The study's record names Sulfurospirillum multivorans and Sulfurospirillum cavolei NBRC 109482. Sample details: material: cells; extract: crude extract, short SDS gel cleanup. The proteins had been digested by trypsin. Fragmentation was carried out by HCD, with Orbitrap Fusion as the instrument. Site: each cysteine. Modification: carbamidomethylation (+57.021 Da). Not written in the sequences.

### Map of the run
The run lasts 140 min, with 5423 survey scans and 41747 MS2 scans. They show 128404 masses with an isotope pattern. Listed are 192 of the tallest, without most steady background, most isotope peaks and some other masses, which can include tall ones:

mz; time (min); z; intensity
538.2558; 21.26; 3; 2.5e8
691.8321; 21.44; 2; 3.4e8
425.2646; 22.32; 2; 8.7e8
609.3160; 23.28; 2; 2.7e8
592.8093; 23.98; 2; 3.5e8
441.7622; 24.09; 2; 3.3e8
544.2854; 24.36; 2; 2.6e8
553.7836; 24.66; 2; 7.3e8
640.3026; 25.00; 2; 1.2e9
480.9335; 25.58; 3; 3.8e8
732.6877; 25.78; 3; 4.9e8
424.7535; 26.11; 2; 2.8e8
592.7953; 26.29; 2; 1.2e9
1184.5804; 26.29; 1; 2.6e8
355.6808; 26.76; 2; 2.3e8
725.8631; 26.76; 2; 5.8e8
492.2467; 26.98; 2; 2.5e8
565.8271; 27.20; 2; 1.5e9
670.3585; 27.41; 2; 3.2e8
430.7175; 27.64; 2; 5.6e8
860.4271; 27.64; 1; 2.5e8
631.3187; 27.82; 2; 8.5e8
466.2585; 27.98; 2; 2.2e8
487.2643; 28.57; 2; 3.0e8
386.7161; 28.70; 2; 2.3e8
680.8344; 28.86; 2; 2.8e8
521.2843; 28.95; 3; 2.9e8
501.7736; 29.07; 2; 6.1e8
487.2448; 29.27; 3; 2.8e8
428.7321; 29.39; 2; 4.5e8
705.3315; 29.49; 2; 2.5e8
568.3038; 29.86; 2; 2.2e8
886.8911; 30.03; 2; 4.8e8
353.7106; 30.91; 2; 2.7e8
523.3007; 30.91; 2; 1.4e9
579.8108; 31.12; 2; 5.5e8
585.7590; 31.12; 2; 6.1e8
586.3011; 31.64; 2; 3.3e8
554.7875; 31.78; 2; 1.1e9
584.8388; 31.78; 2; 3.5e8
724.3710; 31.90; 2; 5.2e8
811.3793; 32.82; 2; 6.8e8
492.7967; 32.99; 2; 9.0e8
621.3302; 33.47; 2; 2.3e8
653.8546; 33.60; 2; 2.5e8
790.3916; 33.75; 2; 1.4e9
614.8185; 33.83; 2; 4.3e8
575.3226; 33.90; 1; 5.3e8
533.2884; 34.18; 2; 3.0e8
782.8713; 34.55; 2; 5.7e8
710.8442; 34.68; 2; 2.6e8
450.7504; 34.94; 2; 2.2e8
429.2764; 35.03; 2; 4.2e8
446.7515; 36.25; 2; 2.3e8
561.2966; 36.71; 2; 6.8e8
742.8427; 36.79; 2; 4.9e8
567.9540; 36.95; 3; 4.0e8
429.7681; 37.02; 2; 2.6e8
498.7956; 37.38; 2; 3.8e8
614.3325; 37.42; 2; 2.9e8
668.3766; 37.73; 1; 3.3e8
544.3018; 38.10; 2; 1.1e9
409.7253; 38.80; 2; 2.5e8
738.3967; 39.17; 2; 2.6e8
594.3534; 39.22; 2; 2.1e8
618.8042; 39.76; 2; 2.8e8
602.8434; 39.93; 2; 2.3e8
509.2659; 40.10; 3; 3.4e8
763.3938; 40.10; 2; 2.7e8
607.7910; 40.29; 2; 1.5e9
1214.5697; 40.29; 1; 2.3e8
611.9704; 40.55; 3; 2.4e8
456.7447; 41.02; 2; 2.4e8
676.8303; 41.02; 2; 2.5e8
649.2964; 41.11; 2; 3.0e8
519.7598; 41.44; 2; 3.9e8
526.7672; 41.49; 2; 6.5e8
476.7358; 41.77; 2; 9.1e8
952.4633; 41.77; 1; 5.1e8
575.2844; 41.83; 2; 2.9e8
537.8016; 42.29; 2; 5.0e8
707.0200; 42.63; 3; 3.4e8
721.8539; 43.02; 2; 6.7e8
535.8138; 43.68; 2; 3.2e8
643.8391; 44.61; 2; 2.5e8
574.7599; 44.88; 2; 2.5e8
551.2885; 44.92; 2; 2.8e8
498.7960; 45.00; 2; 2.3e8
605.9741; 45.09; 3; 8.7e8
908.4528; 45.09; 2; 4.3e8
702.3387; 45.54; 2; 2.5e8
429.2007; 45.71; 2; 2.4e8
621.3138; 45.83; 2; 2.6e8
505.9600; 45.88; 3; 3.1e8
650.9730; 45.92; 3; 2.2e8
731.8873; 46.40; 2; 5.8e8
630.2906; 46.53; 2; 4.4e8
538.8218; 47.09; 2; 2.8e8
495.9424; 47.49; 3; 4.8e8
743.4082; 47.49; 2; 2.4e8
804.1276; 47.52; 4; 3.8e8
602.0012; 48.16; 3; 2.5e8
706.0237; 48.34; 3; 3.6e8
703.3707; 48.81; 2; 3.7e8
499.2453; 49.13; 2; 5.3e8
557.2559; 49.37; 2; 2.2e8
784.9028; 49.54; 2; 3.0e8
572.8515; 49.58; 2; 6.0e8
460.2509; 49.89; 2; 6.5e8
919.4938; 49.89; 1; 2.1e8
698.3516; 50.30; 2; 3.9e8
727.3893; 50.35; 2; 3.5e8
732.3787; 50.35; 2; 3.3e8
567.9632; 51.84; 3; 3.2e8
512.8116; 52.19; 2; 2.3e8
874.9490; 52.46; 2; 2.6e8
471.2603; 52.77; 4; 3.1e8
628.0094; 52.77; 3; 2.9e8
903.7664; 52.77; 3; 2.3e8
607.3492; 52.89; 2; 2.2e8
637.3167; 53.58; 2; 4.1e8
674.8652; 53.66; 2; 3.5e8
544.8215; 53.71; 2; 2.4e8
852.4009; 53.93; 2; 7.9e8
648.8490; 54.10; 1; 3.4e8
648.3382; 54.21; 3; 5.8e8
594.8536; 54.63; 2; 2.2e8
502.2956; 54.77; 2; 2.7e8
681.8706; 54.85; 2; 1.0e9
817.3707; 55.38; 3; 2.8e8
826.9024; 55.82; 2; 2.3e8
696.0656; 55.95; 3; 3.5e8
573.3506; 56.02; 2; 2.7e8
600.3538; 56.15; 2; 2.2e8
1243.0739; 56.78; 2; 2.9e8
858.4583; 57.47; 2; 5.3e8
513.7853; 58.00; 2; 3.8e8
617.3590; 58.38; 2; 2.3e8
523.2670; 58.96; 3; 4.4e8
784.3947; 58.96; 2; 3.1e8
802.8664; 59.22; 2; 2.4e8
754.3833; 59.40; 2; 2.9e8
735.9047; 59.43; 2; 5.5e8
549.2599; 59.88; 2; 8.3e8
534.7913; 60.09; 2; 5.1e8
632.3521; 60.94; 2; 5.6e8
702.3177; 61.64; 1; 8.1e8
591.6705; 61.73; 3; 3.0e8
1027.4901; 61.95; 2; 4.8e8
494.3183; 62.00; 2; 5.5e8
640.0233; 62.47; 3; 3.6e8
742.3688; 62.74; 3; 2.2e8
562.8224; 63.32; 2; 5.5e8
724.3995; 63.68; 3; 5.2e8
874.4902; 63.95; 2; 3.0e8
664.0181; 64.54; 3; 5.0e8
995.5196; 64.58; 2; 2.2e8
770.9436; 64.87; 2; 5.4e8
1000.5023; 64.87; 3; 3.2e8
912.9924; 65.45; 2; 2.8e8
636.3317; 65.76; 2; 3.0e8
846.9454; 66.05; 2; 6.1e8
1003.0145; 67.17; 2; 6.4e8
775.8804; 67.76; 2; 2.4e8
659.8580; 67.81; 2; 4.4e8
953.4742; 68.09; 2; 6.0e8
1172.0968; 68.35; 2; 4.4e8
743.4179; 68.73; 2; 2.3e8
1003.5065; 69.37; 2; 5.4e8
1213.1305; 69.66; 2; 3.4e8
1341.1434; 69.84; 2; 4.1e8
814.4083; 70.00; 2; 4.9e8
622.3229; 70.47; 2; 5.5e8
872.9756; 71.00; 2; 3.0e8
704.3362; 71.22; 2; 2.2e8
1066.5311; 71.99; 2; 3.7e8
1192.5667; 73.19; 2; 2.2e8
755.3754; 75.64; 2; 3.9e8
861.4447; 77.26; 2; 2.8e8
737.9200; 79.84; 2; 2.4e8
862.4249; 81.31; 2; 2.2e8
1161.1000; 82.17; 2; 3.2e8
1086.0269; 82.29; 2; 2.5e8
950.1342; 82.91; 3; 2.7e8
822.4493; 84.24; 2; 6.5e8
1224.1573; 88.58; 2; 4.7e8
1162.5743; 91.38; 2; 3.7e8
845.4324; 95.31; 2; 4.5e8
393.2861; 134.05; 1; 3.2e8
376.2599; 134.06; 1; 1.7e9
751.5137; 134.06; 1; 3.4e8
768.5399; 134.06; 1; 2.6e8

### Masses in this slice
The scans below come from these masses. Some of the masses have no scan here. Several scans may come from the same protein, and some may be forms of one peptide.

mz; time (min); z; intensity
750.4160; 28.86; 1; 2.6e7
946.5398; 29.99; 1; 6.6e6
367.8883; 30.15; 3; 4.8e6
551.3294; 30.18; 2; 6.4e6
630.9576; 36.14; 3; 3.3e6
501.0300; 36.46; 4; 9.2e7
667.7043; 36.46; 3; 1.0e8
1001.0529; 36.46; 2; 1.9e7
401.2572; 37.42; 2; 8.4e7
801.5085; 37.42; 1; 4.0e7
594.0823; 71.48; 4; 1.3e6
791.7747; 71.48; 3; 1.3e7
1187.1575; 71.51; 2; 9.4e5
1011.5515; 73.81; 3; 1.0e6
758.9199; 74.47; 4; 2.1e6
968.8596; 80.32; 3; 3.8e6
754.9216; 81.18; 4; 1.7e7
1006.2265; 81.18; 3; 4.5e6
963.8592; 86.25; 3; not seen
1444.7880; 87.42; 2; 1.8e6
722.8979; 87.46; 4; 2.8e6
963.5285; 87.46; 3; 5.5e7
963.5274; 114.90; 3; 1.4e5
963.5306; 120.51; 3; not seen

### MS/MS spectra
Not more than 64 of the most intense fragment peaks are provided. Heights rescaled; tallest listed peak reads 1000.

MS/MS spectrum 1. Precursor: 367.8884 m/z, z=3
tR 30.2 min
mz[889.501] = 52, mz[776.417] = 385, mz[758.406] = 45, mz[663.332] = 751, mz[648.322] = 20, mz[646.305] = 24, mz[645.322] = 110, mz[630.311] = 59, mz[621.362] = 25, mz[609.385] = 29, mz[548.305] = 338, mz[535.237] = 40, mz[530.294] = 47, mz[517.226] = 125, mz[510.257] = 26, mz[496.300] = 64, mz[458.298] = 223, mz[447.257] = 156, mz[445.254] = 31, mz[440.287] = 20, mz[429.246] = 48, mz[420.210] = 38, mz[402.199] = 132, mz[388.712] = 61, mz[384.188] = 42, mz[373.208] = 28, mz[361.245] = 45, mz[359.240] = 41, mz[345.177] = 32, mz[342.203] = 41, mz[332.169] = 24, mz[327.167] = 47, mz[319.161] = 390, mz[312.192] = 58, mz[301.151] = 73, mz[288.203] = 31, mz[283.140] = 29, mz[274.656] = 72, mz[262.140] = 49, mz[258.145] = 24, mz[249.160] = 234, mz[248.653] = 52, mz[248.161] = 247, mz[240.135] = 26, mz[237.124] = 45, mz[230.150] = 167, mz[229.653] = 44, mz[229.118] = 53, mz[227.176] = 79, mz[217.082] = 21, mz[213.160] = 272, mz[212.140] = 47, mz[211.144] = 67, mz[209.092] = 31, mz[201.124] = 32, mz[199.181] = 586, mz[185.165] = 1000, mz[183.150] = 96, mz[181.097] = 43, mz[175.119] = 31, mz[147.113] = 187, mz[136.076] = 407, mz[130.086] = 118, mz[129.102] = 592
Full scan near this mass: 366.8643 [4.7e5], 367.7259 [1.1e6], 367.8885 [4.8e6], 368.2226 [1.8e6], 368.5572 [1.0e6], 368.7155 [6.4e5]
Matched peaks: y1 at 147.113, y2 at 262.140, y3 at 319.161, y4 at 447.257, y5 at 548.305, y5^2+ at 274.656, y6 at 663.332, y6^2+ at 332.169, y7 at 776.417, y7^2+ at 388.712, y8 at 889.501, y8^2+ at 445.254, b2 at 213.160, y1-H2O at 129.102, y1-NH3 at 130.086, y3-H2O at 301.151, y4-H2O at 429.246, y5-H2O at 530.294, y6-H2O at 645.322, y6-NH3 at 646.305, y7-H2O at 758.406, a2 at 185.165, internal LI-CO at 199.181, internal ID-CO at 201.124, internal TK-H2O at 212.140, internal DT at 217.082, internal LI at 227.176, internal ID at 229.118, internal TK at 230.150, internal DTK-H2O at 327.167, internal LID at 342.203, internal DTK at 345.177, internal DTKG at 402.199
Hits:
1. LVLIDTKGDK, 99%
Source protein: Amino acid ABC transporter, amino acid-binding protein LivJ/LivK-like (SMUL_0639, A0AA86AKH8)

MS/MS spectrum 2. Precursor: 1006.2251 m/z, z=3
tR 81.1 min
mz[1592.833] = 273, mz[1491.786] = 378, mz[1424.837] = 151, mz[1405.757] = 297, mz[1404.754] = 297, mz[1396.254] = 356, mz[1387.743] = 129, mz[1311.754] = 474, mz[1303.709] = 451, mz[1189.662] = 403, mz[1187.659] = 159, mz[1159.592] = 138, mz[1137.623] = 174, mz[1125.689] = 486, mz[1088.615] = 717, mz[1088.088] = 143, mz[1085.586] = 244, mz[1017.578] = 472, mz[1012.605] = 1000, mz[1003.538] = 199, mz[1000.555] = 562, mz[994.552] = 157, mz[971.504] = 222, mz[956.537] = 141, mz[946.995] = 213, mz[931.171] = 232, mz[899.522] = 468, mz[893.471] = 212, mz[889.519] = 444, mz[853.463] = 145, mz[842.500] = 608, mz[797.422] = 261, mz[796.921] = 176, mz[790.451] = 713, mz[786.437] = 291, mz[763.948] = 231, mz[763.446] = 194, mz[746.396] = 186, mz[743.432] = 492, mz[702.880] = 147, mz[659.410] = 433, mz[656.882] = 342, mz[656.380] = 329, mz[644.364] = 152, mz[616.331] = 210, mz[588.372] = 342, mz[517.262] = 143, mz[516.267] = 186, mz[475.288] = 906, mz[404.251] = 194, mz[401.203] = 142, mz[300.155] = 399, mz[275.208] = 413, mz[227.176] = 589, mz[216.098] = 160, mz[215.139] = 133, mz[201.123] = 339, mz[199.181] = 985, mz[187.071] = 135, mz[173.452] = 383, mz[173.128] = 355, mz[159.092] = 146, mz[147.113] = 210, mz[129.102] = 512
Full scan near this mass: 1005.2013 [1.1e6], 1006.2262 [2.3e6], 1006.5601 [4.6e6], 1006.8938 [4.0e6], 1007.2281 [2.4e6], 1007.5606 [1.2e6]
Matched peaks: y1 at 147.113, y2 at 275.208, y3 at 404.251, y4 at 475.288, y5 at 588.372, y6 at 659.410, y7 at 790.451, y8 at 889.519, y9 at 1017.578, y10 at 1088.615, y11 at 1189.662, y12 at 1303.709, y13 at 1404.754, y13^2+ at 702.880, y14 at 1491.786, y14^2+ at 746.396, y15 at 1592.833, y15^2+ at 796.921, y16^2+ at 853.463, y21^2+ at 1088.088, y22^2+ at 1137.623, b2 at 227.176, b5 at 516.267, b6 at 644.364, b7 at 743.432, b8 at 842.500, b9 at 899.522, b10 at 1012.605, b11 at 1125.689, b13 at 1311.754, b13^2+ at 656.380, b14 at 1424.837, b15^2+ at 763.446, b20^2+ at 1000.555, y1-H2O at 129.102, a2 at 199.181, internal IS-CO at 173.128, internal GE at 187.071, internal IS at 201.123, internal LT at 215.139, internal TN at 216.098, internal IGE at 300.155, internal GELT at 401.203, b13^2+ M+1 at 656.882, b15^2+ M+1 at 763.948, y15^2+ M+1 at 797.422, y13 M+1 at 1405.757
Hits:
1. LISSDKVVGIIGELTSTNTAQVMAIAEKK, 99%
Source protein: Amino acid ABC transporter, amino acid-binding protein LivJ/LivK-like (SMUL_0639, A0AA86AKH8)

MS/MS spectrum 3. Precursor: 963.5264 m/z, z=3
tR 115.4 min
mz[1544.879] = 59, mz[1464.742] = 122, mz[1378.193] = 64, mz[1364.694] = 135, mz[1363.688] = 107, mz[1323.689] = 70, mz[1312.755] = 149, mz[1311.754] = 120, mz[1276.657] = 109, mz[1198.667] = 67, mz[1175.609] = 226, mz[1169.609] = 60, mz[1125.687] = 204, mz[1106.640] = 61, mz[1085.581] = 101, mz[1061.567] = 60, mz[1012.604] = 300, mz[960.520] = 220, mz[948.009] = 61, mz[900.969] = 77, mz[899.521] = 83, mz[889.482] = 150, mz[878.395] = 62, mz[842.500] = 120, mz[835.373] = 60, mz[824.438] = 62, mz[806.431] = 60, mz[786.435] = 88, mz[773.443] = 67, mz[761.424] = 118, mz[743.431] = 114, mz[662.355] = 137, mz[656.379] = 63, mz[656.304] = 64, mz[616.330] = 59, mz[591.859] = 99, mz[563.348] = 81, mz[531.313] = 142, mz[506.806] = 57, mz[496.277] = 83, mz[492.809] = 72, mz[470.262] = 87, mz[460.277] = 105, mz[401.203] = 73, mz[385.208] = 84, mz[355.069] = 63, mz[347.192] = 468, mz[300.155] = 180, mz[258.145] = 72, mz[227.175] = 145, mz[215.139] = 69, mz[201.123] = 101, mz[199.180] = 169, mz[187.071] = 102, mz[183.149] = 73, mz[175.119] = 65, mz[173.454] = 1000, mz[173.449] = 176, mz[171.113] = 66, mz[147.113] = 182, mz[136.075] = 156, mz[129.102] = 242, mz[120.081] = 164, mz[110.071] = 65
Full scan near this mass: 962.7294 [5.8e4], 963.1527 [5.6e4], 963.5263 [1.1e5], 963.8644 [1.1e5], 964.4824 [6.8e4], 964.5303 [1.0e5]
Against scan 2, this peptide measures about 128.10 Da lighter. Recurring here: that scan's b7, b8, b9, b10, b11, b13, b13^2+ and y1. Shifted by that mass: scan 2's y4 to 347.192 (y3 here), y5 to 460.277 (y4 here), y6 to 531.313 (y5 here), y7 to 662.355 (y6 here), y8 to 761.424 (y7 here).
Matched peaks: y1 at 147.113, y3 at 347.192, y4 at 460.277, y5 at 531.313, y6 at 662.355, y7 at 761.424, y8 at 889.482, y9 at 960.520, y10 at 1061.567, y11 at 1175.609, y12 at 1276.657, y13 at 1363.688, y14 at 1464.742, b2 at 227.175, b7 at 743.431, b8 at 842.500, b9 at 899.521, b10 at 1012.604, b10^2+ at 506.806, b11 at 1125.687, b11^2+ at 563.348, b12^2+ at 591.859, b13 at 1311.754, b13^2+ at 656.379, y1-H2O at 129.102, y2-H2O at 258.145, a2 at 199.180, internal GI at 171.113, internal GE at 187.071, internal IS at 201.123, internal LT at 215.139, internal IGE at 300.155, internal AIAE at 385.208, internal GELT at 401.203, b13 M+1 at 1312.755, y13 M+1 at 1364.694
Hits:
1. LISSDKVVGIIGELTSTNTAQVMAIAEK, 99%
Source protein: Amino acid ABC transporter, amino acid-binding protein LivJ/LivK-like (SMUL_0639, A0AA86AKH8)

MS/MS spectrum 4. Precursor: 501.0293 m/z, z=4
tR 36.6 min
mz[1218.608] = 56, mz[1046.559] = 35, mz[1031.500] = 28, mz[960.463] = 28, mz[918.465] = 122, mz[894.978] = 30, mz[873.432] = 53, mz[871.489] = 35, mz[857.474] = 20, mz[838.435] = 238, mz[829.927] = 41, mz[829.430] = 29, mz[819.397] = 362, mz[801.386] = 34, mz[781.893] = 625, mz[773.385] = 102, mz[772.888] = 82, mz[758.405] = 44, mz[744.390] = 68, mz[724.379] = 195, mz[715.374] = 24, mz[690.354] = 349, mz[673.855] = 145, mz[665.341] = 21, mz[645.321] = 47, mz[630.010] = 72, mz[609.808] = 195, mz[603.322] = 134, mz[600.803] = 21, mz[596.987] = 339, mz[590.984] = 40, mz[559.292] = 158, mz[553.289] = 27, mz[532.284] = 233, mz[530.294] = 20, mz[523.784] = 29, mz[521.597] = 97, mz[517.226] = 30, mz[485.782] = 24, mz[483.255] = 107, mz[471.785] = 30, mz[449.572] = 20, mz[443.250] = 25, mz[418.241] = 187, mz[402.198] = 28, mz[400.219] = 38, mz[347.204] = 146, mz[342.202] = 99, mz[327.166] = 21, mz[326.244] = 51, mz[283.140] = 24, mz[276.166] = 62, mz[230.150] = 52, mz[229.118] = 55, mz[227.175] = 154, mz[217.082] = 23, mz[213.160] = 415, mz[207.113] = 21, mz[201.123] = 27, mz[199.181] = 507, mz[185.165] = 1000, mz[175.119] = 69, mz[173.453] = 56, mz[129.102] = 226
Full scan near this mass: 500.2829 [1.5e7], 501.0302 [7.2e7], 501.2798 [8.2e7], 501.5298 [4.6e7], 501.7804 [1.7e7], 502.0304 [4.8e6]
Compared with scan 1, the neutral mass is about 899.44 Da heavier. Shared peaks include that scan's b2. Moved by the same mass, divided by the ion's charge: scan 1's y1 to 1046.559 (y10 here), y3 to 1218.608 (y12 here), y5^2+ to 724.379 (y14^2+ here), y6^2+ to 781.893 (y15^2+ here), y7^2+ to 838.435 (y16^2+ here).
Matched peaks: y1 at 175.119, y2 at 276.166, y3 at 347.204, y4 at 418.241, y5 at 532.284, y6 at 603.322, y7 at 690.354, y8 at 819.397, y9 at 918.465, y10 at 1046.559, y10^2+ at 523.784, y12 at 1218.608, y12^2+ at 609.808, y13^2+ at 673.855, y13^3+ at 449.572, y14^2+ at 724.379, y14^3+ at 483.255, y15^2+ at 781.893, y15^3+ at 521.597, y16^2+ at 838.435, y16^3+ at 559.292, y17^2+ at 894.978, y17^3+ at 596.987, y18^3+ at 630.010, b2 at 213.160, b3 at 326.244, y8-H2O at 801.386, y12-H2O^2+ at 600.803, y13-NH3^2+ at 665.341, y14-H2O^2+ at 715.374, y15-H2O^2+ at 772.888, y15-NH3^2+ at 773.385, y16-H2O^2+ at 829.430, y16-NH3^2+ at 829.927, a2 at 185.165, internal LI-CO at 199.181, internal ID-CO at 201.123, internal DT at 217.082, internal LI at 227.175, internal ID at 229.118, internal TK at 230.150, internal LID at 342.202, internal GDKV at 400.219, internal DTKG at 402.198, internal LIDT at 443.250
Hits:
1. LVLIDTKGDKVESANAATR, 99%
Source protein: Amino acid ABC transporter, amino acid-binding protein LivJ/LivK-like (SMUL_0639, A0AA86AKH8)

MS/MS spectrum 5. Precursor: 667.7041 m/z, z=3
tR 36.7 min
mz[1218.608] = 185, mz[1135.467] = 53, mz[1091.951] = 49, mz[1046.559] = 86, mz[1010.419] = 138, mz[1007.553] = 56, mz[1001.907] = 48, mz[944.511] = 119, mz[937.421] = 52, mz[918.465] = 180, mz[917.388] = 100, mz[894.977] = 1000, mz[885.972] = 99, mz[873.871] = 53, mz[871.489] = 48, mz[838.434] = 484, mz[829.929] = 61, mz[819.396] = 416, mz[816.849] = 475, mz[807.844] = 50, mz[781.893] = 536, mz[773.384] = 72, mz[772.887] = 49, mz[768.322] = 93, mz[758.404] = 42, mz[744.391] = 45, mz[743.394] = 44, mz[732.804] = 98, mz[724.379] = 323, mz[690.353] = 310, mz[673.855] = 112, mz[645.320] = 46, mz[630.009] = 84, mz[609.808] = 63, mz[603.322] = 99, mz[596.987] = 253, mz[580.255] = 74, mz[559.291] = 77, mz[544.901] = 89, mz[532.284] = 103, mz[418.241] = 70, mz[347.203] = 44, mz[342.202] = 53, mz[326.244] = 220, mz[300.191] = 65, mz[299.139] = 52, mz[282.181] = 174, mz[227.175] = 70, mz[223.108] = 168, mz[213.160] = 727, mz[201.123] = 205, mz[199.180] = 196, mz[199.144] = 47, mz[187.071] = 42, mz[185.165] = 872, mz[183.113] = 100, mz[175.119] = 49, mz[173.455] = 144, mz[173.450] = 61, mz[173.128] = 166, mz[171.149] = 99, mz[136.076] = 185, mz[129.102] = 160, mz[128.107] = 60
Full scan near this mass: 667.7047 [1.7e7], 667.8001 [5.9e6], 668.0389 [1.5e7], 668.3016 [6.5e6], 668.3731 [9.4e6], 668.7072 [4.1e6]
Same neutral mass as scan 4, at another charge and at about the same time. Shared peaks include scan 4's y13^2+, y14^2+, y15^2+, y16^2+, y16^3+, y17^2+, y17^3+ and y18^3+.
Matched peaks: y1 at 175.119, y3 at 347.203, y4 at 418.241, y5 at 532.284, y6 at 603.322, y7 at 690.353, y8 at 819.396, y9 at 918.465, y10 at 1046.559, y12 at 1218.608, y12^2+ at 609.808, y13^2+ at 673.855, y14^2+ at 724.379, y15^2+ at 781.893, y16^2+ at 838.434, y16^3+ at 559.291, y17^2+ at 894.977, y17^3+ at 596.987, y18^2+ at 944.511, y18^3+ at 630.009, b2 at 213.160, b3 at 326.244, y15-H2O^2+ at 772.887, y15-NH3^2+ at 773.384, y16-NH3^2+ at 829.929, y17-H2O^2+ at 885.972, a2 at 185.165, internal LI-CO at 199.180, internal LI at 227.175, internal LID at 342.202
Hits:
1. LVLIDTKGDKVESANAATR, 99%
Source protein: Amino acid ABC transporter, amino acid-binding protein LivJ/LivK-like (SMUL_0639, A0AA86AKH8)

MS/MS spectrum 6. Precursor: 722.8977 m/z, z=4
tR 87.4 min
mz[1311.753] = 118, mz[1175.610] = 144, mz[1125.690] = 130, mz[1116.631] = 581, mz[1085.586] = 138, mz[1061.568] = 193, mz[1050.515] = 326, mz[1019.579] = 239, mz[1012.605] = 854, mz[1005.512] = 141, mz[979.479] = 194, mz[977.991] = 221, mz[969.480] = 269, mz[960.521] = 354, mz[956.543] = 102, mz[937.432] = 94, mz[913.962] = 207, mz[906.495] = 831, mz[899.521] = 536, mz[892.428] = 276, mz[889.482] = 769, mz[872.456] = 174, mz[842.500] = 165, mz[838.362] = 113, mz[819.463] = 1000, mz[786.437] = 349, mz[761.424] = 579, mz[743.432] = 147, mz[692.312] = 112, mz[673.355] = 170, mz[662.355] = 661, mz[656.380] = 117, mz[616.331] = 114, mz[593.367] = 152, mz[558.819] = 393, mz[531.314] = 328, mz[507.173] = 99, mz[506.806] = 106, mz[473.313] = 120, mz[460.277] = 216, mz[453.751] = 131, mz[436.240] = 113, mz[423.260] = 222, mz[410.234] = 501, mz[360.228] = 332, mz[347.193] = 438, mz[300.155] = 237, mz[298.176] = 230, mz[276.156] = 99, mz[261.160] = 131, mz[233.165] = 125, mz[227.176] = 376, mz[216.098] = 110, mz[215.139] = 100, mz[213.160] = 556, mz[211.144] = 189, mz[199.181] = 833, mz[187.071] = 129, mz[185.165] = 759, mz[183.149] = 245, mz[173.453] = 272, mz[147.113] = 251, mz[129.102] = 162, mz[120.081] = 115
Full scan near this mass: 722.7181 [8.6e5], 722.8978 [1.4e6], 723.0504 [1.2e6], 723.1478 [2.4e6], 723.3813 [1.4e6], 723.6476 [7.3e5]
The same neutral mass as scan 3, in a different charge state, but 28 min earlier. The peaks in common include that scan's y4, y5, y6, y7, y8, y9, y10 and y11.
Matched peaks: y1 at 147.113, y2 at 276.156, y3 at 347.193, y4 at 460.277, y5 at 531.314, y6 at 662.355, y7 at 761.424, y8 at 889.482, y9 at 960.521, y10 at 1061.568, y11 at 1175.610, b2 at 227.176, b7 at 743.432, b8 at 842.500, b9 at 899.521, b10 at 1012.605, b10^2+ at 506.806, b11 at 1125.690, b13 at 1311.753, b13^2+ at 656.380, y1-H2O at 129.102, y8-NH3 at 872.456, y8-H2O^2+ at 436.240, a2 at 199.181, internal GE at 187.071, internal LT at 215.139, internal TN at 216.098, internal IGE at 300.155
Hits:
1. LISSDKVVGIIGELTSTNTAQVMAIAEK, 99%
Source protein: Amino acid ABC transporter, amino acid-binding protein LivJ/LivK-like (SMUL_0639, A0AA86AKH8)

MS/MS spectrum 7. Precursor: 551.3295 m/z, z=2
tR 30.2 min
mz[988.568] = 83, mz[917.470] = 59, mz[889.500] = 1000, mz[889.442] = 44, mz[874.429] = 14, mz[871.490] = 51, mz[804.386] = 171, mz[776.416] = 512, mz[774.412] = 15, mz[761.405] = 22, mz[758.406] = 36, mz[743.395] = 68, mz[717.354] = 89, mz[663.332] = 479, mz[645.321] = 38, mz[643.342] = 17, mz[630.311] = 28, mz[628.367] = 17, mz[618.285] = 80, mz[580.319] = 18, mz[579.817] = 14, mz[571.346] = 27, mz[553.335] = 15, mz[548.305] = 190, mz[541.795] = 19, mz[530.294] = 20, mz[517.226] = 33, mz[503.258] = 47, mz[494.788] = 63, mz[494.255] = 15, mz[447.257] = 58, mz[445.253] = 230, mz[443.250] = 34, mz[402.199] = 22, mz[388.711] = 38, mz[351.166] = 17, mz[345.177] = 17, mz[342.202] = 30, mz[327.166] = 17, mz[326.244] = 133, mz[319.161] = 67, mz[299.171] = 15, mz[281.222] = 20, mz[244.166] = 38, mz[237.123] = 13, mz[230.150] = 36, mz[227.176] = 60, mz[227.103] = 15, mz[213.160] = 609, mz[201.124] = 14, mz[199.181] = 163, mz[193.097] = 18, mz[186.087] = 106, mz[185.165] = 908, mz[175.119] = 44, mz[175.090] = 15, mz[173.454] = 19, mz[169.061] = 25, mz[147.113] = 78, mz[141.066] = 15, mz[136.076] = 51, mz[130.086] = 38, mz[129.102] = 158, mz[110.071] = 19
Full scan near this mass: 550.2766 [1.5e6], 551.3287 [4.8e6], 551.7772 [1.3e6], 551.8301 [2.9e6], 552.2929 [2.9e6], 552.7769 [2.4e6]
The same neutral mass as scan 1, at another charge and at about the same time. The peaks in common include scan 1's y3, y4, y5, y6, y7, y7^2+, y8 and y8^2+.
Matched peaks: y1 at 147.113, y3 at 319.161, y4 at 447.257, y5 at 548.305, y6 at 663.332, y7 at 776.416, y7^2+ at 388.711, y8 at 889.500, y8^2+ at 445.253, y9 at 988.568, y9^2+ at 494.788, b2 at 213.160, b3 at 326.244, y1-H2O at 129.102, y1-NH3 at 130.086, y5-H2O at 530.294, y6-H2O at 645.321, y7-H2O at 758.406, y8-H2O at 871.490, a2 at 185.165, internal LI-CO at 199.181, internal LI at 227.176, internal TK at 230.150, internal DTK-H2O at 327.166, internal LID at 342.202, internal DTK at 345.177, internal DTKG at 402.199, internal LIDT at 443.250
Hits:
1. LVLIDTKGDK, 99%
Source protein: Amino acid ABC transporter, amino acid-binding protein LivJ/LivK-like (SMUL_0639, A0AA86AKH8)

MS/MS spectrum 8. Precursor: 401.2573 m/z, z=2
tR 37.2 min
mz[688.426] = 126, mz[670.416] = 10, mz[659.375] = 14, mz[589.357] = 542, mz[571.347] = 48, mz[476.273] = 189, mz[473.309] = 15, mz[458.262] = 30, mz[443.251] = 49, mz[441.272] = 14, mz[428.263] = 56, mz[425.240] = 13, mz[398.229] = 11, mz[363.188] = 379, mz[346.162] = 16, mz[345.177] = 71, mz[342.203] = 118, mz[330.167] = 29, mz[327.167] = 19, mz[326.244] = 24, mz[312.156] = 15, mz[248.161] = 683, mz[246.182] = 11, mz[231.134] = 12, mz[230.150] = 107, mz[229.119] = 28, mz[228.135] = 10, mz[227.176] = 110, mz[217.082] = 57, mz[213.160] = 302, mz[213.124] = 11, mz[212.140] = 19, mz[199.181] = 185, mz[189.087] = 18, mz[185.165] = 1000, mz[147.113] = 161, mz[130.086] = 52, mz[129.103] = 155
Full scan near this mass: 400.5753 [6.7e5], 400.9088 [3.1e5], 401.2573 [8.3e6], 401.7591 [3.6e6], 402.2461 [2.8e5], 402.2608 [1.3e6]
Against scan 1, the neutral mass is about 300.14 Da lighter. The peaks in common include scan 1's b2 and y1. Moved by the same mass: that scan's y5 to 248.161 (y2 here), y6 to 363.188 (y3 here), y7 to 476.273 (y4 here), y8 to 589.357 (y5 here).
Matched peaks: y1 at 147.113, y2 at 248.161, y3 at 363.188, y4 at 476.273, y5 at 589.357, y6 at 688.426, b2 at 213.160, b3 at 326.244, y1-H2O at 129.103, y1-NH3 at 130.086, y2-H2O at 230.150, y2-NH3 at 231.134, y3-H2O at 345.177, y3-NH3 at 346.162, y4-H2O at 458.262, y5-H2O at 571.347, y6-H2O at 670.416, a2 at 185.165, internal DT-CO at 189.087, internal LI-CO at 199.181, internal DT at 217.082, internal LI at 227.176, internal ID at 229.119, internal IDT-H2O at 312.156, internal IDT at 330.167, internal LID at 342.203, internal VLID at 441.272, internal LIDT at 443.251
Hits:
1. LVLIDTK, 99%
Source protein: Amino acid ABC transporter, amino acid-binding protein LivJ/LivK-like (SMUL_0639, A0AA86AKH8)

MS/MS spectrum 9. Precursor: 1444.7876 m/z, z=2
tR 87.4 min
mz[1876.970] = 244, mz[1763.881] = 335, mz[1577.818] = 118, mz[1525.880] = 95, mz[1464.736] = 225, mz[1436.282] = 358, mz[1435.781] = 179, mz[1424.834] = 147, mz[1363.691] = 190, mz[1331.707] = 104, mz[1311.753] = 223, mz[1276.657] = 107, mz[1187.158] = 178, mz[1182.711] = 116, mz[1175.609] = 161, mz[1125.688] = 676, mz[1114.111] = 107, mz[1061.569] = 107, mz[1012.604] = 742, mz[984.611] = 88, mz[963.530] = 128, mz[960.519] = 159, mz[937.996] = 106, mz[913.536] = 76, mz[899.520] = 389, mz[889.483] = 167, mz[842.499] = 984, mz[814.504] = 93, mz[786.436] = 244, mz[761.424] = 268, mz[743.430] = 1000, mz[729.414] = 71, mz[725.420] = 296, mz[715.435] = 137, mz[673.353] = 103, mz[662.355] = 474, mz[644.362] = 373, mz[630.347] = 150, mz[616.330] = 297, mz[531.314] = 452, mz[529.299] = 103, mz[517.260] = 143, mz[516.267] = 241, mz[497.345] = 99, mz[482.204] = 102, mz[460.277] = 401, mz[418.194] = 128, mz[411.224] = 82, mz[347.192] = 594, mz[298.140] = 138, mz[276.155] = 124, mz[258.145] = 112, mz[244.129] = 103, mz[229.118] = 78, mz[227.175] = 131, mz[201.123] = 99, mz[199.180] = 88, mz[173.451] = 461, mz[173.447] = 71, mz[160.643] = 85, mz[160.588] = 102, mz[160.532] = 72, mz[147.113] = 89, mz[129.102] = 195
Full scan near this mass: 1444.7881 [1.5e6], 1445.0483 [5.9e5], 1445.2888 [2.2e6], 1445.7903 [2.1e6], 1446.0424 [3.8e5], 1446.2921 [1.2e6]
Same neutral mass as scan 6, at another charge and at about the same time. Shared peaks include scan 6's y4, y5, y6, y7, y8, y9, y10 and y11.
Matched peaks: y1 at 147.113, y2 at 276.155, y3 at 347.192, y4 at 460.277, y5 at 531.314, y6 at 662.355, y7 at 761.424, y8 at 889.483, y9 at 960.519, y10 at 1061.569, y11 at 1175.609, y12 at 1276.657, y13 at 1363.691, y14 at 1464.736, y15 at 1577.818, y17 at 1763.881, y18 at 1876.970, y23^2+ at 1187.158, y26^2+ at 1331.707, b2 at 227.175, b5 at 516.267, b6 at 644.362, b7 at 743.430, b8 at 842.499, b9 at 899.520, b10 at 1012.604, b11 at 1125.688, b12 at 1182.711, b13 at 1311.753, b14 at 1424.834, b15 at 1525.880, b22^2+ at 1114.111, y1-H2O at 129.102, y2-H2O at 258.145, b7-H2O at 725.420, a2 at 199.180, a7 at 715.435, a8 at 814.504, a10 at 984.611, parent-H2O^2+ at 1435.781, parent-NH3^2+ at 1436.282, internal IS at 201.123, internal DK at 244.129, internal SSDK at 418.194
Hits:
1. LISSDKVVGIIGELTSTNTAQVMAIAEK, 99%
Source protein: Amino acid ABC transporter, amino acid-binding protein LivJ/LivK-like (SMUL_0639, A0AA86AKH8)

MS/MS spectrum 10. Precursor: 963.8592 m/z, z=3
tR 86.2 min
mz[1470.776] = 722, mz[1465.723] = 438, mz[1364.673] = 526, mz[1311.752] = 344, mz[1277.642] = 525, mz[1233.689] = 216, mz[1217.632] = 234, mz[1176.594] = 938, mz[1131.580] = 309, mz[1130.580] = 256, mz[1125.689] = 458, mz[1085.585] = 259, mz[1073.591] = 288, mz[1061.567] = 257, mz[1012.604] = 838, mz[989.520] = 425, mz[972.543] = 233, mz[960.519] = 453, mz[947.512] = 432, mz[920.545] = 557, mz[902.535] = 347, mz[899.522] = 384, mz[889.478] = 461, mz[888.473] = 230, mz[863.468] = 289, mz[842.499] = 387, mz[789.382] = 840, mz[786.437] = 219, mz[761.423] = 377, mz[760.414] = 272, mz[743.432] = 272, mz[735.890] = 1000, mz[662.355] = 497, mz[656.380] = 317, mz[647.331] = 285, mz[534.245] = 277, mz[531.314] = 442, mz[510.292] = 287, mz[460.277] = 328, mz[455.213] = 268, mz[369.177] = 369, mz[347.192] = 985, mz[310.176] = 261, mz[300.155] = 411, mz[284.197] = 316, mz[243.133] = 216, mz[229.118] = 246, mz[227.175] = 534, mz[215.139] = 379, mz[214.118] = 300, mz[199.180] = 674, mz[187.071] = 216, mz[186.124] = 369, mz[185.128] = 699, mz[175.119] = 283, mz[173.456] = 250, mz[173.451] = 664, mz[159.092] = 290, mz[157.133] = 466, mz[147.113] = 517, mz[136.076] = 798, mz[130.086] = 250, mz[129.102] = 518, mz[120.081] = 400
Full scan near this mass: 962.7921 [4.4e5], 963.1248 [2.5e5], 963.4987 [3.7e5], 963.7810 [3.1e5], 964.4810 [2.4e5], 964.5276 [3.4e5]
Against scan 6, this peptide measures about 0.99 Da heavier. Shared peaks include scan 6's y3, y4, y5, y6, y7, y8, y9 and y10. Shifted by that mass: scan 6's y11 to 1176.594.
Matched peaks: y1 at 147.113, y3 at 347.192, y4 at 460.277, y5 at 531.314, y6 at 662.355, y7 at 761.423, y8 at 889.478, y9 at 960.519, y10 at 1061.567, y11 at 1176.594, y12 at 1277.642, y13 at 1364.673, y14 at 1465.723, b2 at 227.175, b7 at 743.432, b8 at 842.499, b9 at 899.522, b10 at 1012.604, b11 at 1125.689, b13 at 1311.752, b13^2+ at 656.380, y1-H2O at 129.102, y1-NH3 at 130.086, a2 at 199.180, internal AI-CO at 157.133, internal AI at 185.128, internal GE at 187.071, internal LT at 215.139, internal EL at 243.133, internal GII at 284.197, internal IGE at 300.155
Hits:
1. LISSDKVVGIIGELTSTN[+0.9840]TAQVMAIAEK, 99%
Source protein: Amino acid ABC transporter, amino acid-binding protein LivJ/LivK-like (SMUL_0639, A0AA86AKH8)

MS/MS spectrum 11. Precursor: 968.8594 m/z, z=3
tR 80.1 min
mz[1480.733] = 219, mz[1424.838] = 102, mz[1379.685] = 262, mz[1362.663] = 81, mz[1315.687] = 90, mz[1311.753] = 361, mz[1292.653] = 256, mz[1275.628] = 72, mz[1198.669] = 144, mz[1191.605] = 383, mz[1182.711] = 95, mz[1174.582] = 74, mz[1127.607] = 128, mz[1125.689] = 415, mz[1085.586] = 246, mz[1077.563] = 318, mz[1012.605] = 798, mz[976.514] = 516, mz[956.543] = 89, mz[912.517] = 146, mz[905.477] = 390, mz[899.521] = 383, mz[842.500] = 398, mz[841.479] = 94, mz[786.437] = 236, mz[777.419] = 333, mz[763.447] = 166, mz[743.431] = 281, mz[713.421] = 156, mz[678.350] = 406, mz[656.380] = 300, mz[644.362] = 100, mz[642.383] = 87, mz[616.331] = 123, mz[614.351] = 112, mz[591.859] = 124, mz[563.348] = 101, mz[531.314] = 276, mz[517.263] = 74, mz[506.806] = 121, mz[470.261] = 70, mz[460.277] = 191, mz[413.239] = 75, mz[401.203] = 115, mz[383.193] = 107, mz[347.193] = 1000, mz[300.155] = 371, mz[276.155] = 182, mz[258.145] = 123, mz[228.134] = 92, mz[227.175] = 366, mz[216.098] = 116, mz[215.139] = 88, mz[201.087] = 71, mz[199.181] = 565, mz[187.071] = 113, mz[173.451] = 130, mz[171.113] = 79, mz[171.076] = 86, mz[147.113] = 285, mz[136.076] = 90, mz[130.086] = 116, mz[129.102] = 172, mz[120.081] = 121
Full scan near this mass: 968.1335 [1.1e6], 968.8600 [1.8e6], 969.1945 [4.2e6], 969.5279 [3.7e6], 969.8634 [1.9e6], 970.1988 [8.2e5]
Against scan 6, this peptide measures about 15.99 Da heavier. The peaks in common include scan 6's b11, b13, b13^2+, y1, y2, y3, y4 and y5. Moved by the same mass: that scan's y6 to 678.350, y7 to 777.419, y8 to 905.477, y9 to 976.514, y10 to 1077.563.
Matched peaks: y1 at 147.113, y2 at 276.155, y3 at 347.193, y4 at 460.277, y5 at 531.314, y6 at 678.350, y7 at 777.419, y8 at 905.477, y9 at 976.514, y10 at 1077.563, y11 at 1191.605, y12 at 1292.653, y13 at 1379.685, y14 at 1480.733, b2 at 227.175, b6 at 644.362, b7 at 743.431, b8 at 842.500, b9 at 899.521, b10 at 1012.605, b10^2+ at 506.806, b11 at 1125.689, b11^2+ at 563.348, b12 at 1182.711, b12^2+ at 591.859, b13 at 1311.753, b13^2+ at 656.380, b14 at 1424.838, b15^2+ at 763.447, y1-H2O at 129.102, y1-NH3 at 130.086, y2-H2O at 258.145, y6-CH4SO at 614.351, y7-CH4SO at 713.421, y8-CH4SO at 841.479, y9-CH4SO at 912.517, y11-CH4SO at 1127.607, y11-NH3 at 1174.582, y12-NH3 at 1275.628, y13-CH4SO at 1315.687, y13-NH3 at 1362.663, b8-NH3^2+ at 413.239, a2 at 199.181, internal GI at 171.113, internal GE at 187.071, internal AE at 201.087, internal LT at 215.139, internal TN at 216.098, internal QV at 228.134, internal IGE at 300.155, internal GELT at 401.203
Hits:
1. LISSDKVVGIIGELTSTNTAQVM[+15.9949]AIAEK, 99%
Source protein: Amino acid ABC transporter, amino acid-binding protein LivJ/LivK-like (SMUL_0639, A0AA86AKH8)

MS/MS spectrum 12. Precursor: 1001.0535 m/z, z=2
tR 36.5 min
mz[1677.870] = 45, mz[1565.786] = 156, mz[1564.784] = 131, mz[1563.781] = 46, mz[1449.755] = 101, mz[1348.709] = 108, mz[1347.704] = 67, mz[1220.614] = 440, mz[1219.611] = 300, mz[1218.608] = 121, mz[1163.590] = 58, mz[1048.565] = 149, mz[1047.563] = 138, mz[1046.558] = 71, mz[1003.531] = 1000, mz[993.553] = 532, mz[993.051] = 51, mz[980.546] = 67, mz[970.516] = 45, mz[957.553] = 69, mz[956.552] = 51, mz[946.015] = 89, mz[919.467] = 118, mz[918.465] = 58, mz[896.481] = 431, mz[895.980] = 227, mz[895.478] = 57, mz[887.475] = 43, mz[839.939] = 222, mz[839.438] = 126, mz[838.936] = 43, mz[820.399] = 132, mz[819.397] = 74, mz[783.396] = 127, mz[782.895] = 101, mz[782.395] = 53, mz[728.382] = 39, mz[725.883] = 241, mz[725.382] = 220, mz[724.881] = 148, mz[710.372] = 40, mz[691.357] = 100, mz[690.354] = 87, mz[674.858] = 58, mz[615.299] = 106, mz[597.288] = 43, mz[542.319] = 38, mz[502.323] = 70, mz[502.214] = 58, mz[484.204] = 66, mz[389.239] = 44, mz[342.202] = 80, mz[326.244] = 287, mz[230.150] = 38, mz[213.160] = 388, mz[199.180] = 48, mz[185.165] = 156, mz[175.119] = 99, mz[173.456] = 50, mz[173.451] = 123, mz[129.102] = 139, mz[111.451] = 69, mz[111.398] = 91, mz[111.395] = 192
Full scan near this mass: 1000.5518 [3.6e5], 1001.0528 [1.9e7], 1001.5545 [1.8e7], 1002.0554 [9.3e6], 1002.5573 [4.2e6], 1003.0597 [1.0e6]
Same neutral mass as scan 5, in a different charge state and at about the same time. Recurring here: scan 5's b2, b3, y1, y7, y8, y9, y10 and y12.
Matched peaks: y1 at 175.119, y7 at 690.354, y8 at 819.397, y9 at 918.465, y10 at 1046.558, y12 at 1218.608, b2 at 213.160, b3 at 326.244, b10^2+ at 542.319, a2 at 185.165
Hits:
1. LVLIDTKGDKVESANAATR, 90%
Source protein: Amino acid ABC transporter, amino acid-binding protein LivJ/LivK-like (SMUL_0639, A0AA86AKH8)

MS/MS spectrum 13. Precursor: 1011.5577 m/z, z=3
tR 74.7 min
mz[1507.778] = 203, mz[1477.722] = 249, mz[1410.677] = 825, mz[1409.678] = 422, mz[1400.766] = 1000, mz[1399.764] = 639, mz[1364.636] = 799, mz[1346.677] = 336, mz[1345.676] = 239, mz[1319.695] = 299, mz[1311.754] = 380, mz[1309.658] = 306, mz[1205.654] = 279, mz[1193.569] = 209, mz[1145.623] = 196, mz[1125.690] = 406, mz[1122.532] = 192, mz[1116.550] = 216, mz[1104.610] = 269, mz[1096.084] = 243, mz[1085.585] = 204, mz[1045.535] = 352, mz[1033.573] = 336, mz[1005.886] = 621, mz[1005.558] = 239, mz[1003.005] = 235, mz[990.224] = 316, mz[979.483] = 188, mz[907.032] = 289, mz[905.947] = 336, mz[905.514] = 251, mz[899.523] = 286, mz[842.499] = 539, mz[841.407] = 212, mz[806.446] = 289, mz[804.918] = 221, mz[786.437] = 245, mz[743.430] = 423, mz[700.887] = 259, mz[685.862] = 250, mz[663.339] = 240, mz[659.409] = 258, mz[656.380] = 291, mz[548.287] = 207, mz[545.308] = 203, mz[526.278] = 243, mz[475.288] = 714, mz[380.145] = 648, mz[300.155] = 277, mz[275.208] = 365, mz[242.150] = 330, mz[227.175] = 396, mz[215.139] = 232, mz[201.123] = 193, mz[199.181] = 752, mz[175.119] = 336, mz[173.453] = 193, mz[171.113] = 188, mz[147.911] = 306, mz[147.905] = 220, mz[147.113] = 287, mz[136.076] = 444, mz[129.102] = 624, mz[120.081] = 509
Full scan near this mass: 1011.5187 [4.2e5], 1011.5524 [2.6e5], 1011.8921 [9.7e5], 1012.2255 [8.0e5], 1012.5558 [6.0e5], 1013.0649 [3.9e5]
Relative to scan 2, this peptide measures about 16.00 Da heavier. The peaks in common include scan 2's b9, b11, b13, b13^2+, y1, y2, y4 and y6. Moved by the same mass: that scan's y7 to 806.446, y8 to 905.514, y9 to 1033.573, y10 to 1104.610, y11 to 1205.654.
Matched peaks: y1 at 147.113, y2 at 275.208, y4 at 475.288, y6 at 659.409, y7 at 806.446, y8 at 905.514, y9 at 1033.573, y10 at 1104.610, y11 at 1205.654, y12 at 1319.695, y14 at 1507.778, y15^2+ at 804.918, y21^2+ at 1096.084, y22^2+ at 1145.623, b2 at 227.175, b7 at 743.430, b8 at 842.499, b9 at 899.523, b11 at 1125.690, b13 at 1311.754, b13^2+ at 656.380, y1-H2O at 129.102, a2 at 199.181, parent-CH4SO^3+ at 990.224, parent-H2O^3+ at 1005.558, parent-NH3^3+ at 1005.886, internal IGE at 300.155
Hits:
1. LISSDKVVGIIGELTSTNTAQVM[+15.9949]AIAEKK, 99%
Source protein: Amino acid ABC transporter, amino acid-binding protein LivJ/LivK-like (SMUL_0639, A0AA86AKH8)

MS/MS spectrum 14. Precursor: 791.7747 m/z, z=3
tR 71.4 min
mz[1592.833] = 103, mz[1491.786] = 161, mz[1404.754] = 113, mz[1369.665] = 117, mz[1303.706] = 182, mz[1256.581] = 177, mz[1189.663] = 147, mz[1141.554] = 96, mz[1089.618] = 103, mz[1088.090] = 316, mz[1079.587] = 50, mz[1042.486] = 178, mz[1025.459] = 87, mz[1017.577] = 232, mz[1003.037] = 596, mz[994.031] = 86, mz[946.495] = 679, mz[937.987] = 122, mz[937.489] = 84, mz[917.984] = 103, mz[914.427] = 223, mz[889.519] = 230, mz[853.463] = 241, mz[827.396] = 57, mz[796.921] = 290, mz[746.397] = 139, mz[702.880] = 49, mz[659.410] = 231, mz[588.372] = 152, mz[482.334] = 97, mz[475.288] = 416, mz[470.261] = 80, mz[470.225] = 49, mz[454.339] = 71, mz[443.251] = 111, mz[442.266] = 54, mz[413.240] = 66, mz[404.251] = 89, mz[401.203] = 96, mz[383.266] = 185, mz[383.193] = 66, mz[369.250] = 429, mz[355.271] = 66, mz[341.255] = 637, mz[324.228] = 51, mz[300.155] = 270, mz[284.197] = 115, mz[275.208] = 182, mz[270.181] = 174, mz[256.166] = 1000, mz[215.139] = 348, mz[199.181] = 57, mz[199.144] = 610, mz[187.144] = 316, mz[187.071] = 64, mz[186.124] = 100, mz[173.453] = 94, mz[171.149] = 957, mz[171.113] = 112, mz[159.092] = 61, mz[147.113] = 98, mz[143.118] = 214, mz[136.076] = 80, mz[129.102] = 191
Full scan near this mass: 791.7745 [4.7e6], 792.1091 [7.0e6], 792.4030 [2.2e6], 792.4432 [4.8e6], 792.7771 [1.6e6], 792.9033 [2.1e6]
Compared with scan 2, the neutral mass is about 643.35 Da lighter. Recurring here: that scan's y13, y13^2+, y14, y14^2+, y15, y15^2+, y16^2+ and y21^2+. Shifted by that mass: that scan's b8 to 199.144 (b2 here), b9 to 256.166 (b3 here), b10 to 369.250 (b4 here), b11 to 482.334 (b5 here).
Matched peaks: y1 at 147.113, y2 at 275.208, y3 at 404.251, y4 at 475.288, y5 at 588.372, y6 at 659.410, y8 at 889.519, y9 at 1017.577, y11 at 1189.663, y12 at 1303.706, y13 at 1404.754, y13^2+ at 702.880, y14 at 1491.786, y14^2+ at 746.397, y15 at 1592.833, y15^2+ at 796.921, y16^2+ at 853.463, y17^2+ at 917.984, y18^2+ at 946.495, y19^2+ at 1003.037, y21^2+ at 1088.090, b2 at 199.144, b3 at 256.166, b4 at 369.250, b5 at 482.334, y1-H2O at 129.102, y18-H2O^2+ at 937.489, y18-NH3^2+ at 937.987, y19-H2O^2+ at 994.031, a2 at 171.149, a4 at 341.255, a5 at 454.339, internal GI-CO at 143.118, internal GI at 171.113, internal GE at 187.071, internal LT-CO at 187.144, internal LT at 215.139, internal VGI at 270.181, internal GII at 284.197, internal IGE at 300.155, internal VGII at 383.266, internal GELT at 401.203, internal IIGE at 413.240, internal IAEK at 442.266
Hits:
1. VVGIIGELTSTNTAQVMAIAEKK, 99%
Source protein: Amino acid ABC transporter, amino acid-binding protein LivJ/LivK-like (SMUL_0639, A0AA86AKH8)

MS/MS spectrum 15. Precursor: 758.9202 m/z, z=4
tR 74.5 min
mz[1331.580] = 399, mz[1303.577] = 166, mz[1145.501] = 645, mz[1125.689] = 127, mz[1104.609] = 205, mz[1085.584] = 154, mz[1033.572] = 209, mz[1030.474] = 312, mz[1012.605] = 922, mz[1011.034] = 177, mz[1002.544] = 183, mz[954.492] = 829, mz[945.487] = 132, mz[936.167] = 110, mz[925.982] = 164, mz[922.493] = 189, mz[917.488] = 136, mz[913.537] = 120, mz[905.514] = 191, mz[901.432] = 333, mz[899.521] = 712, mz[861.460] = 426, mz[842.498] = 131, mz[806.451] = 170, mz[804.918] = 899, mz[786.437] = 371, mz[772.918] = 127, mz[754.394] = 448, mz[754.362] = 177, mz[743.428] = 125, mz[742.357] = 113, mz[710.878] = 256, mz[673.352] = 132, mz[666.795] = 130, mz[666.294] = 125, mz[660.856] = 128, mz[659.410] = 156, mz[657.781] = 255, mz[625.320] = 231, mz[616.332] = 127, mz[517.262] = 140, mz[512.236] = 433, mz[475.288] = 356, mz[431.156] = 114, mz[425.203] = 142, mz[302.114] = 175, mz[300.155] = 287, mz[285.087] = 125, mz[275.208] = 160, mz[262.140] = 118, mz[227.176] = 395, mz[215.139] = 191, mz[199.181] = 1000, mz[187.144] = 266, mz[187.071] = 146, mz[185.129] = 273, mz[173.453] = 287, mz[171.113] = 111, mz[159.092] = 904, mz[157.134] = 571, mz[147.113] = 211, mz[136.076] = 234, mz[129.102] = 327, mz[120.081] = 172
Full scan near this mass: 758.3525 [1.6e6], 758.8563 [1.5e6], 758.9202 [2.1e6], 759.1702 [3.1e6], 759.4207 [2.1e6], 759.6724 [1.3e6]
The same neutral mass as scan 13, in a different charge state and at about the same time. Recurring here: scan 13's y2, y4, y6, y7, y8, y9, y10 and y15^2+.
Matched peaks: y1 at 147.113, y2 at 275.208, y4 at 475.288, y6 at 659.410, y7 at 806.451, y8 at 905.514, y9 at 1033.572, y10 at 1104.609, y13^2+ at 710.878, y14^2+ at 754.394, y15^2+ at 804.918, y16^2+ at 861.460, y17^2+ at 925.982, y18^2+ at 954.492, y19^2+ at 1011.034, y27^3+ at 936.167, b2 at 227.176, b7 at 743.428, b8 at 842.498, b9 at 899.521, b10 at 1012.605, b11 at 1125.689, y1-H2O at 129.102, y15-CH4SO^2+ at 772.918, y18-CH4SO^2+ at 922.493, y18-H2O^2+ at 945.487, a2 at 199.181, internal GI at 171.113, internal GE at 187.071, internal LT-CO at 187.144, internal LT at 215.139, internal IGE at 300.155
Hits:
1. LISSDKVVGIIGELTSTNTAQVM[+15.9949]AIAEKK, 99%
Source protein: Amino acid ABC transporter, amino acid-binding protein LivJ/LivK-like (SMUL_0639, A0AA86AKH8)
Probable co-eluting peptide: ALWDEFEISYDK, 2+, precursor 758.35. Ions: b2 at 185.129, y2 at 262.140, y3 at 425.203, y4 at 512.236, y5 at 625.320, y6 at 754.362, y7 at 901.432, y8 at 1030.474, y9 at 1145.501, y10 at 1331.580

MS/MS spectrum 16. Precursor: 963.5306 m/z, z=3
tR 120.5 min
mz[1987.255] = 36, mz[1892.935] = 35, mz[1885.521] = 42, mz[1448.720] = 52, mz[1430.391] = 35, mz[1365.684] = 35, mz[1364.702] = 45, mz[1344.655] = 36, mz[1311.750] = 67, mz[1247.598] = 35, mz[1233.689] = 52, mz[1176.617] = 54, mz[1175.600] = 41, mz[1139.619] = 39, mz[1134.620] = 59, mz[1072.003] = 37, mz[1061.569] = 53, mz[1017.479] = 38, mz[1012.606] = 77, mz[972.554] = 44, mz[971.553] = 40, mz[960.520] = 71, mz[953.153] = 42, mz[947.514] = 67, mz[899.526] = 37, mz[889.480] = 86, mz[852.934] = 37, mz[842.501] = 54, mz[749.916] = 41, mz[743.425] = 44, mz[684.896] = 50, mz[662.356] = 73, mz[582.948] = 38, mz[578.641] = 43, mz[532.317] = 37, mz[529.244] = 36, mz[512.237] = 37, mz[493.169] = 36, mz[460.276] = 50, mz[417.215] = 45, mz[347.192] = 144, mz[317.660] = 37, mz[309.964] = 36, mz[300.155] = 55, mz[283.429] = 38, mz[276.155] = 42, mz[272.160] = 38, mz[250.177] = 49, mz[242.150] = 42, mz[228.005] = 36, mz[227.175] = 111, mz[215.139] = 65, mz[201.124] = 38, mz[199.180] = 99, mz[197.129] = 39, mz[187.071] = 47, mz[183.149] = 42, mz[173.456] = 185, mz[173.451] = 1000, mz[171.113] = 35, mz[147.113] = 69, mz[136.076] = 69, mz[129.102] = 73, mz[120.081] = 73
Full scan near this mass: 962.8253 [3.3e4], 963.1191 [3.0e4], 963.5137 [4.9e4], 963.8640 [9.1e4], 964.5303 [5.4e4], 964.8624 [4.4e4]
Same neutral mass as scan 6, at another charge, but 33 min later. The peaks in common include that scan's y2, y3, y4, y6, y8, y9, y10 and y11.
Matched peaks: y1 at 147.113, y2 at 276.155, y3 at 347.192, y4 at 460.276, y6 at 662.356, y8 at 889.480, y9 at 960.520, y10 at 1061.569, y11 at 1175.600, b2 at 227.175, b7 at 743.425, b8 at 842.501, b9 at 899.526, b10 at 1012.606, b13 at 1311.750, y1-H2O at 129.102, a2 at 199.180, internal IGE at 300.155
Hits:
1. LISSDKVVGIIGELTSTNTAQVMAIAEK, 99%
Source protein: Amino acid ABC transporter, amino acid-binding protein LivJ/LivK-like (SMUL_0639, A0AA86AKH8)

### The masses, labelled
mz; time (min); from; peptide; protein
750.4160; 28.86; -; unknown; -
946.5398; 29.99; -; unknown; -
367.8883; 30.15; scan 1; LVLIDTKGDK; Amino acid ABC transporter, amino acid-binding protein LivJ/LivK-like (A0AA86AKH8)
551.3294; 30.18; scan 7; LVLIDTKGDK; Amino acid ABC transporter, amino acid-binding protein LivJ/LivK-like (A0AA86AKH8)
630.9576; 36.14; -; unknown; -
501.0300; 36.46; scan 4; LVLIDTKGDKVESANAATR; Amino acid ABC transporter, amino acid-binding protein LivJ/LivK-like (A0AA86AKH8)
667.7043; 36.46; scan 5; LVLIDTKGDKVESANAATR; Amino acid ABC transporter, amino acid-binding protein LivJ/LivK-like (A0AA86AKH8)
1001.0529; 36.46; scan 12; LVLIDTKGDKVESANAATR; Amino acid ABC transporter, amino acid-binding protein LivJ/LivK-like (A0AA86AKH8)
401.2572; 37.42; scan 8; LVLIDTK; Amino acid ABC transporter, amino acid-binding protein LivJ/LivK-like (A0AA86AKH8)
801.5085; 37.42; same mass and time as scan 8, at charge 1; LVLIDTK; Amino acid ABC transporter, amino acid-binding protein LivJ/LivK-like (A0AA86AKH8)
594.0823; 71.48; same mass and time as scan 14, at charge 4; VVGIIGELTSTNTAQVMAIAEKK; Amino acid ABC transporter, amino acid-binding protein LivJ/LivK-like (A0AA86AKH8)
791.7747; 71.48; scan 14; VVGIIGELTSTNTAQVMAIAEKK; Amino acid ABC transporter, amino acid-binding protein LivJ/LivK-like (A0AA86AKH8)
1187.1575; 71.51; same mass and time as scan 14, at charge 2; VVGIIGELTSTNTAQVMAIAEKK; Amino acid ABC transporter, amino acid-binding protein LivJ/LivK-like (A0AA86AKH8)
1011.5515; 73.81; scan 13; LISSDKVVGIIGELTSTNTAQVM[+15.9949]AIAEKK; Amino acid ABC transporter, amino acid-binding protein LivJ/LivK-like (A0AA86AKH8)
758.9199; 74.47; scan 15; LISSDKVVGIIGELTSTNTAQVM[+15.9949]AIAEKK; Amino acid ABC transporter, amino acid-binding protein LivJ/LivK-like (A0AA86AKH8)
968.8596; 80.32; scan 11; LISSDKVVGIIGELTSTNTAQVM[+15.9949]AIAEK; Amino acid ABC transporter, amino acid-binding protein LivJ/LivK-like (A0AA86AKH8)
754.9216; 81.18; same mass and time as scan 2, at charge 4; LISSDKVVGIIGELTSTNTAQVMAIAEKK; Amino acid ABC transporter, amino acid-binding protein LivJ/LivK-like (A0AA86AKH8)
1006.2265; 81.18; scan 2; LISSDKVVGIIGELTSTNTAQVMAIAEKK; Amino acid ABC transporter, amino acid-binding protein LivJ/LivK-like (A0AA86AKH8)
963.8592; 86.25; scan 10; LISSDKVVGIIGELTSTN[+0.9840]TAQVMAIAEK; Amino acid ABC transporter, amino acid-binding protein LivJ/LivK-like (A0AA86AKH8)
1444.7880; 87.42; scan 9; LISSDKVVGIIGELTSTNTAQVMAIAEK; Amino acid ABC transporter, amino acid-binding protein LivJ/LivK-like (A0AA86AKH8)
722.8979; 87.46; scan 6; LISSDKVVGIIGELTSTNTAQVMAIAEK; Amino acid ABC transporter, amino acid-binding protein LivJ/LivK-like (A0AA86AKH8)
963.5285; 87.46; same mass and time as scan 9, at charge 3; LISSDKVVGIIGELTSTNTAQVMAIAEK; Amino acid ABC transporter, amino acid-binding protein LivJ/LivK-like (A0AA86AKH8)
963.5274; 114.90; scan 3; LISSDKVVGIIGELTSTNTAQVMAIAEK; Amino acid ABC transporter, amino acid-binding protein LivJ/LivK-like (A0AA86AKH8)
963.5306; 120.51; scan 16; LISSDKVVGIIGELTSTNTAQVMAIAEK; Amino acid ABC transporter, amino acid-binding protein LivJ/LivK-like (A0AA86AKH8)

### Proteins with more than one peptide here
- Scans 1, 2, 3, 4, 5, 6, 7, 8, 9, 10, 11, 12, 13, 14, 15 and 16: 6 peptides of Amino acid ABC transporter, amino acid-binding protein LivJ/LivK-like (SMUL_0639, A0AA86AKH8). These scans cover residues 64-111 of its 372 residues.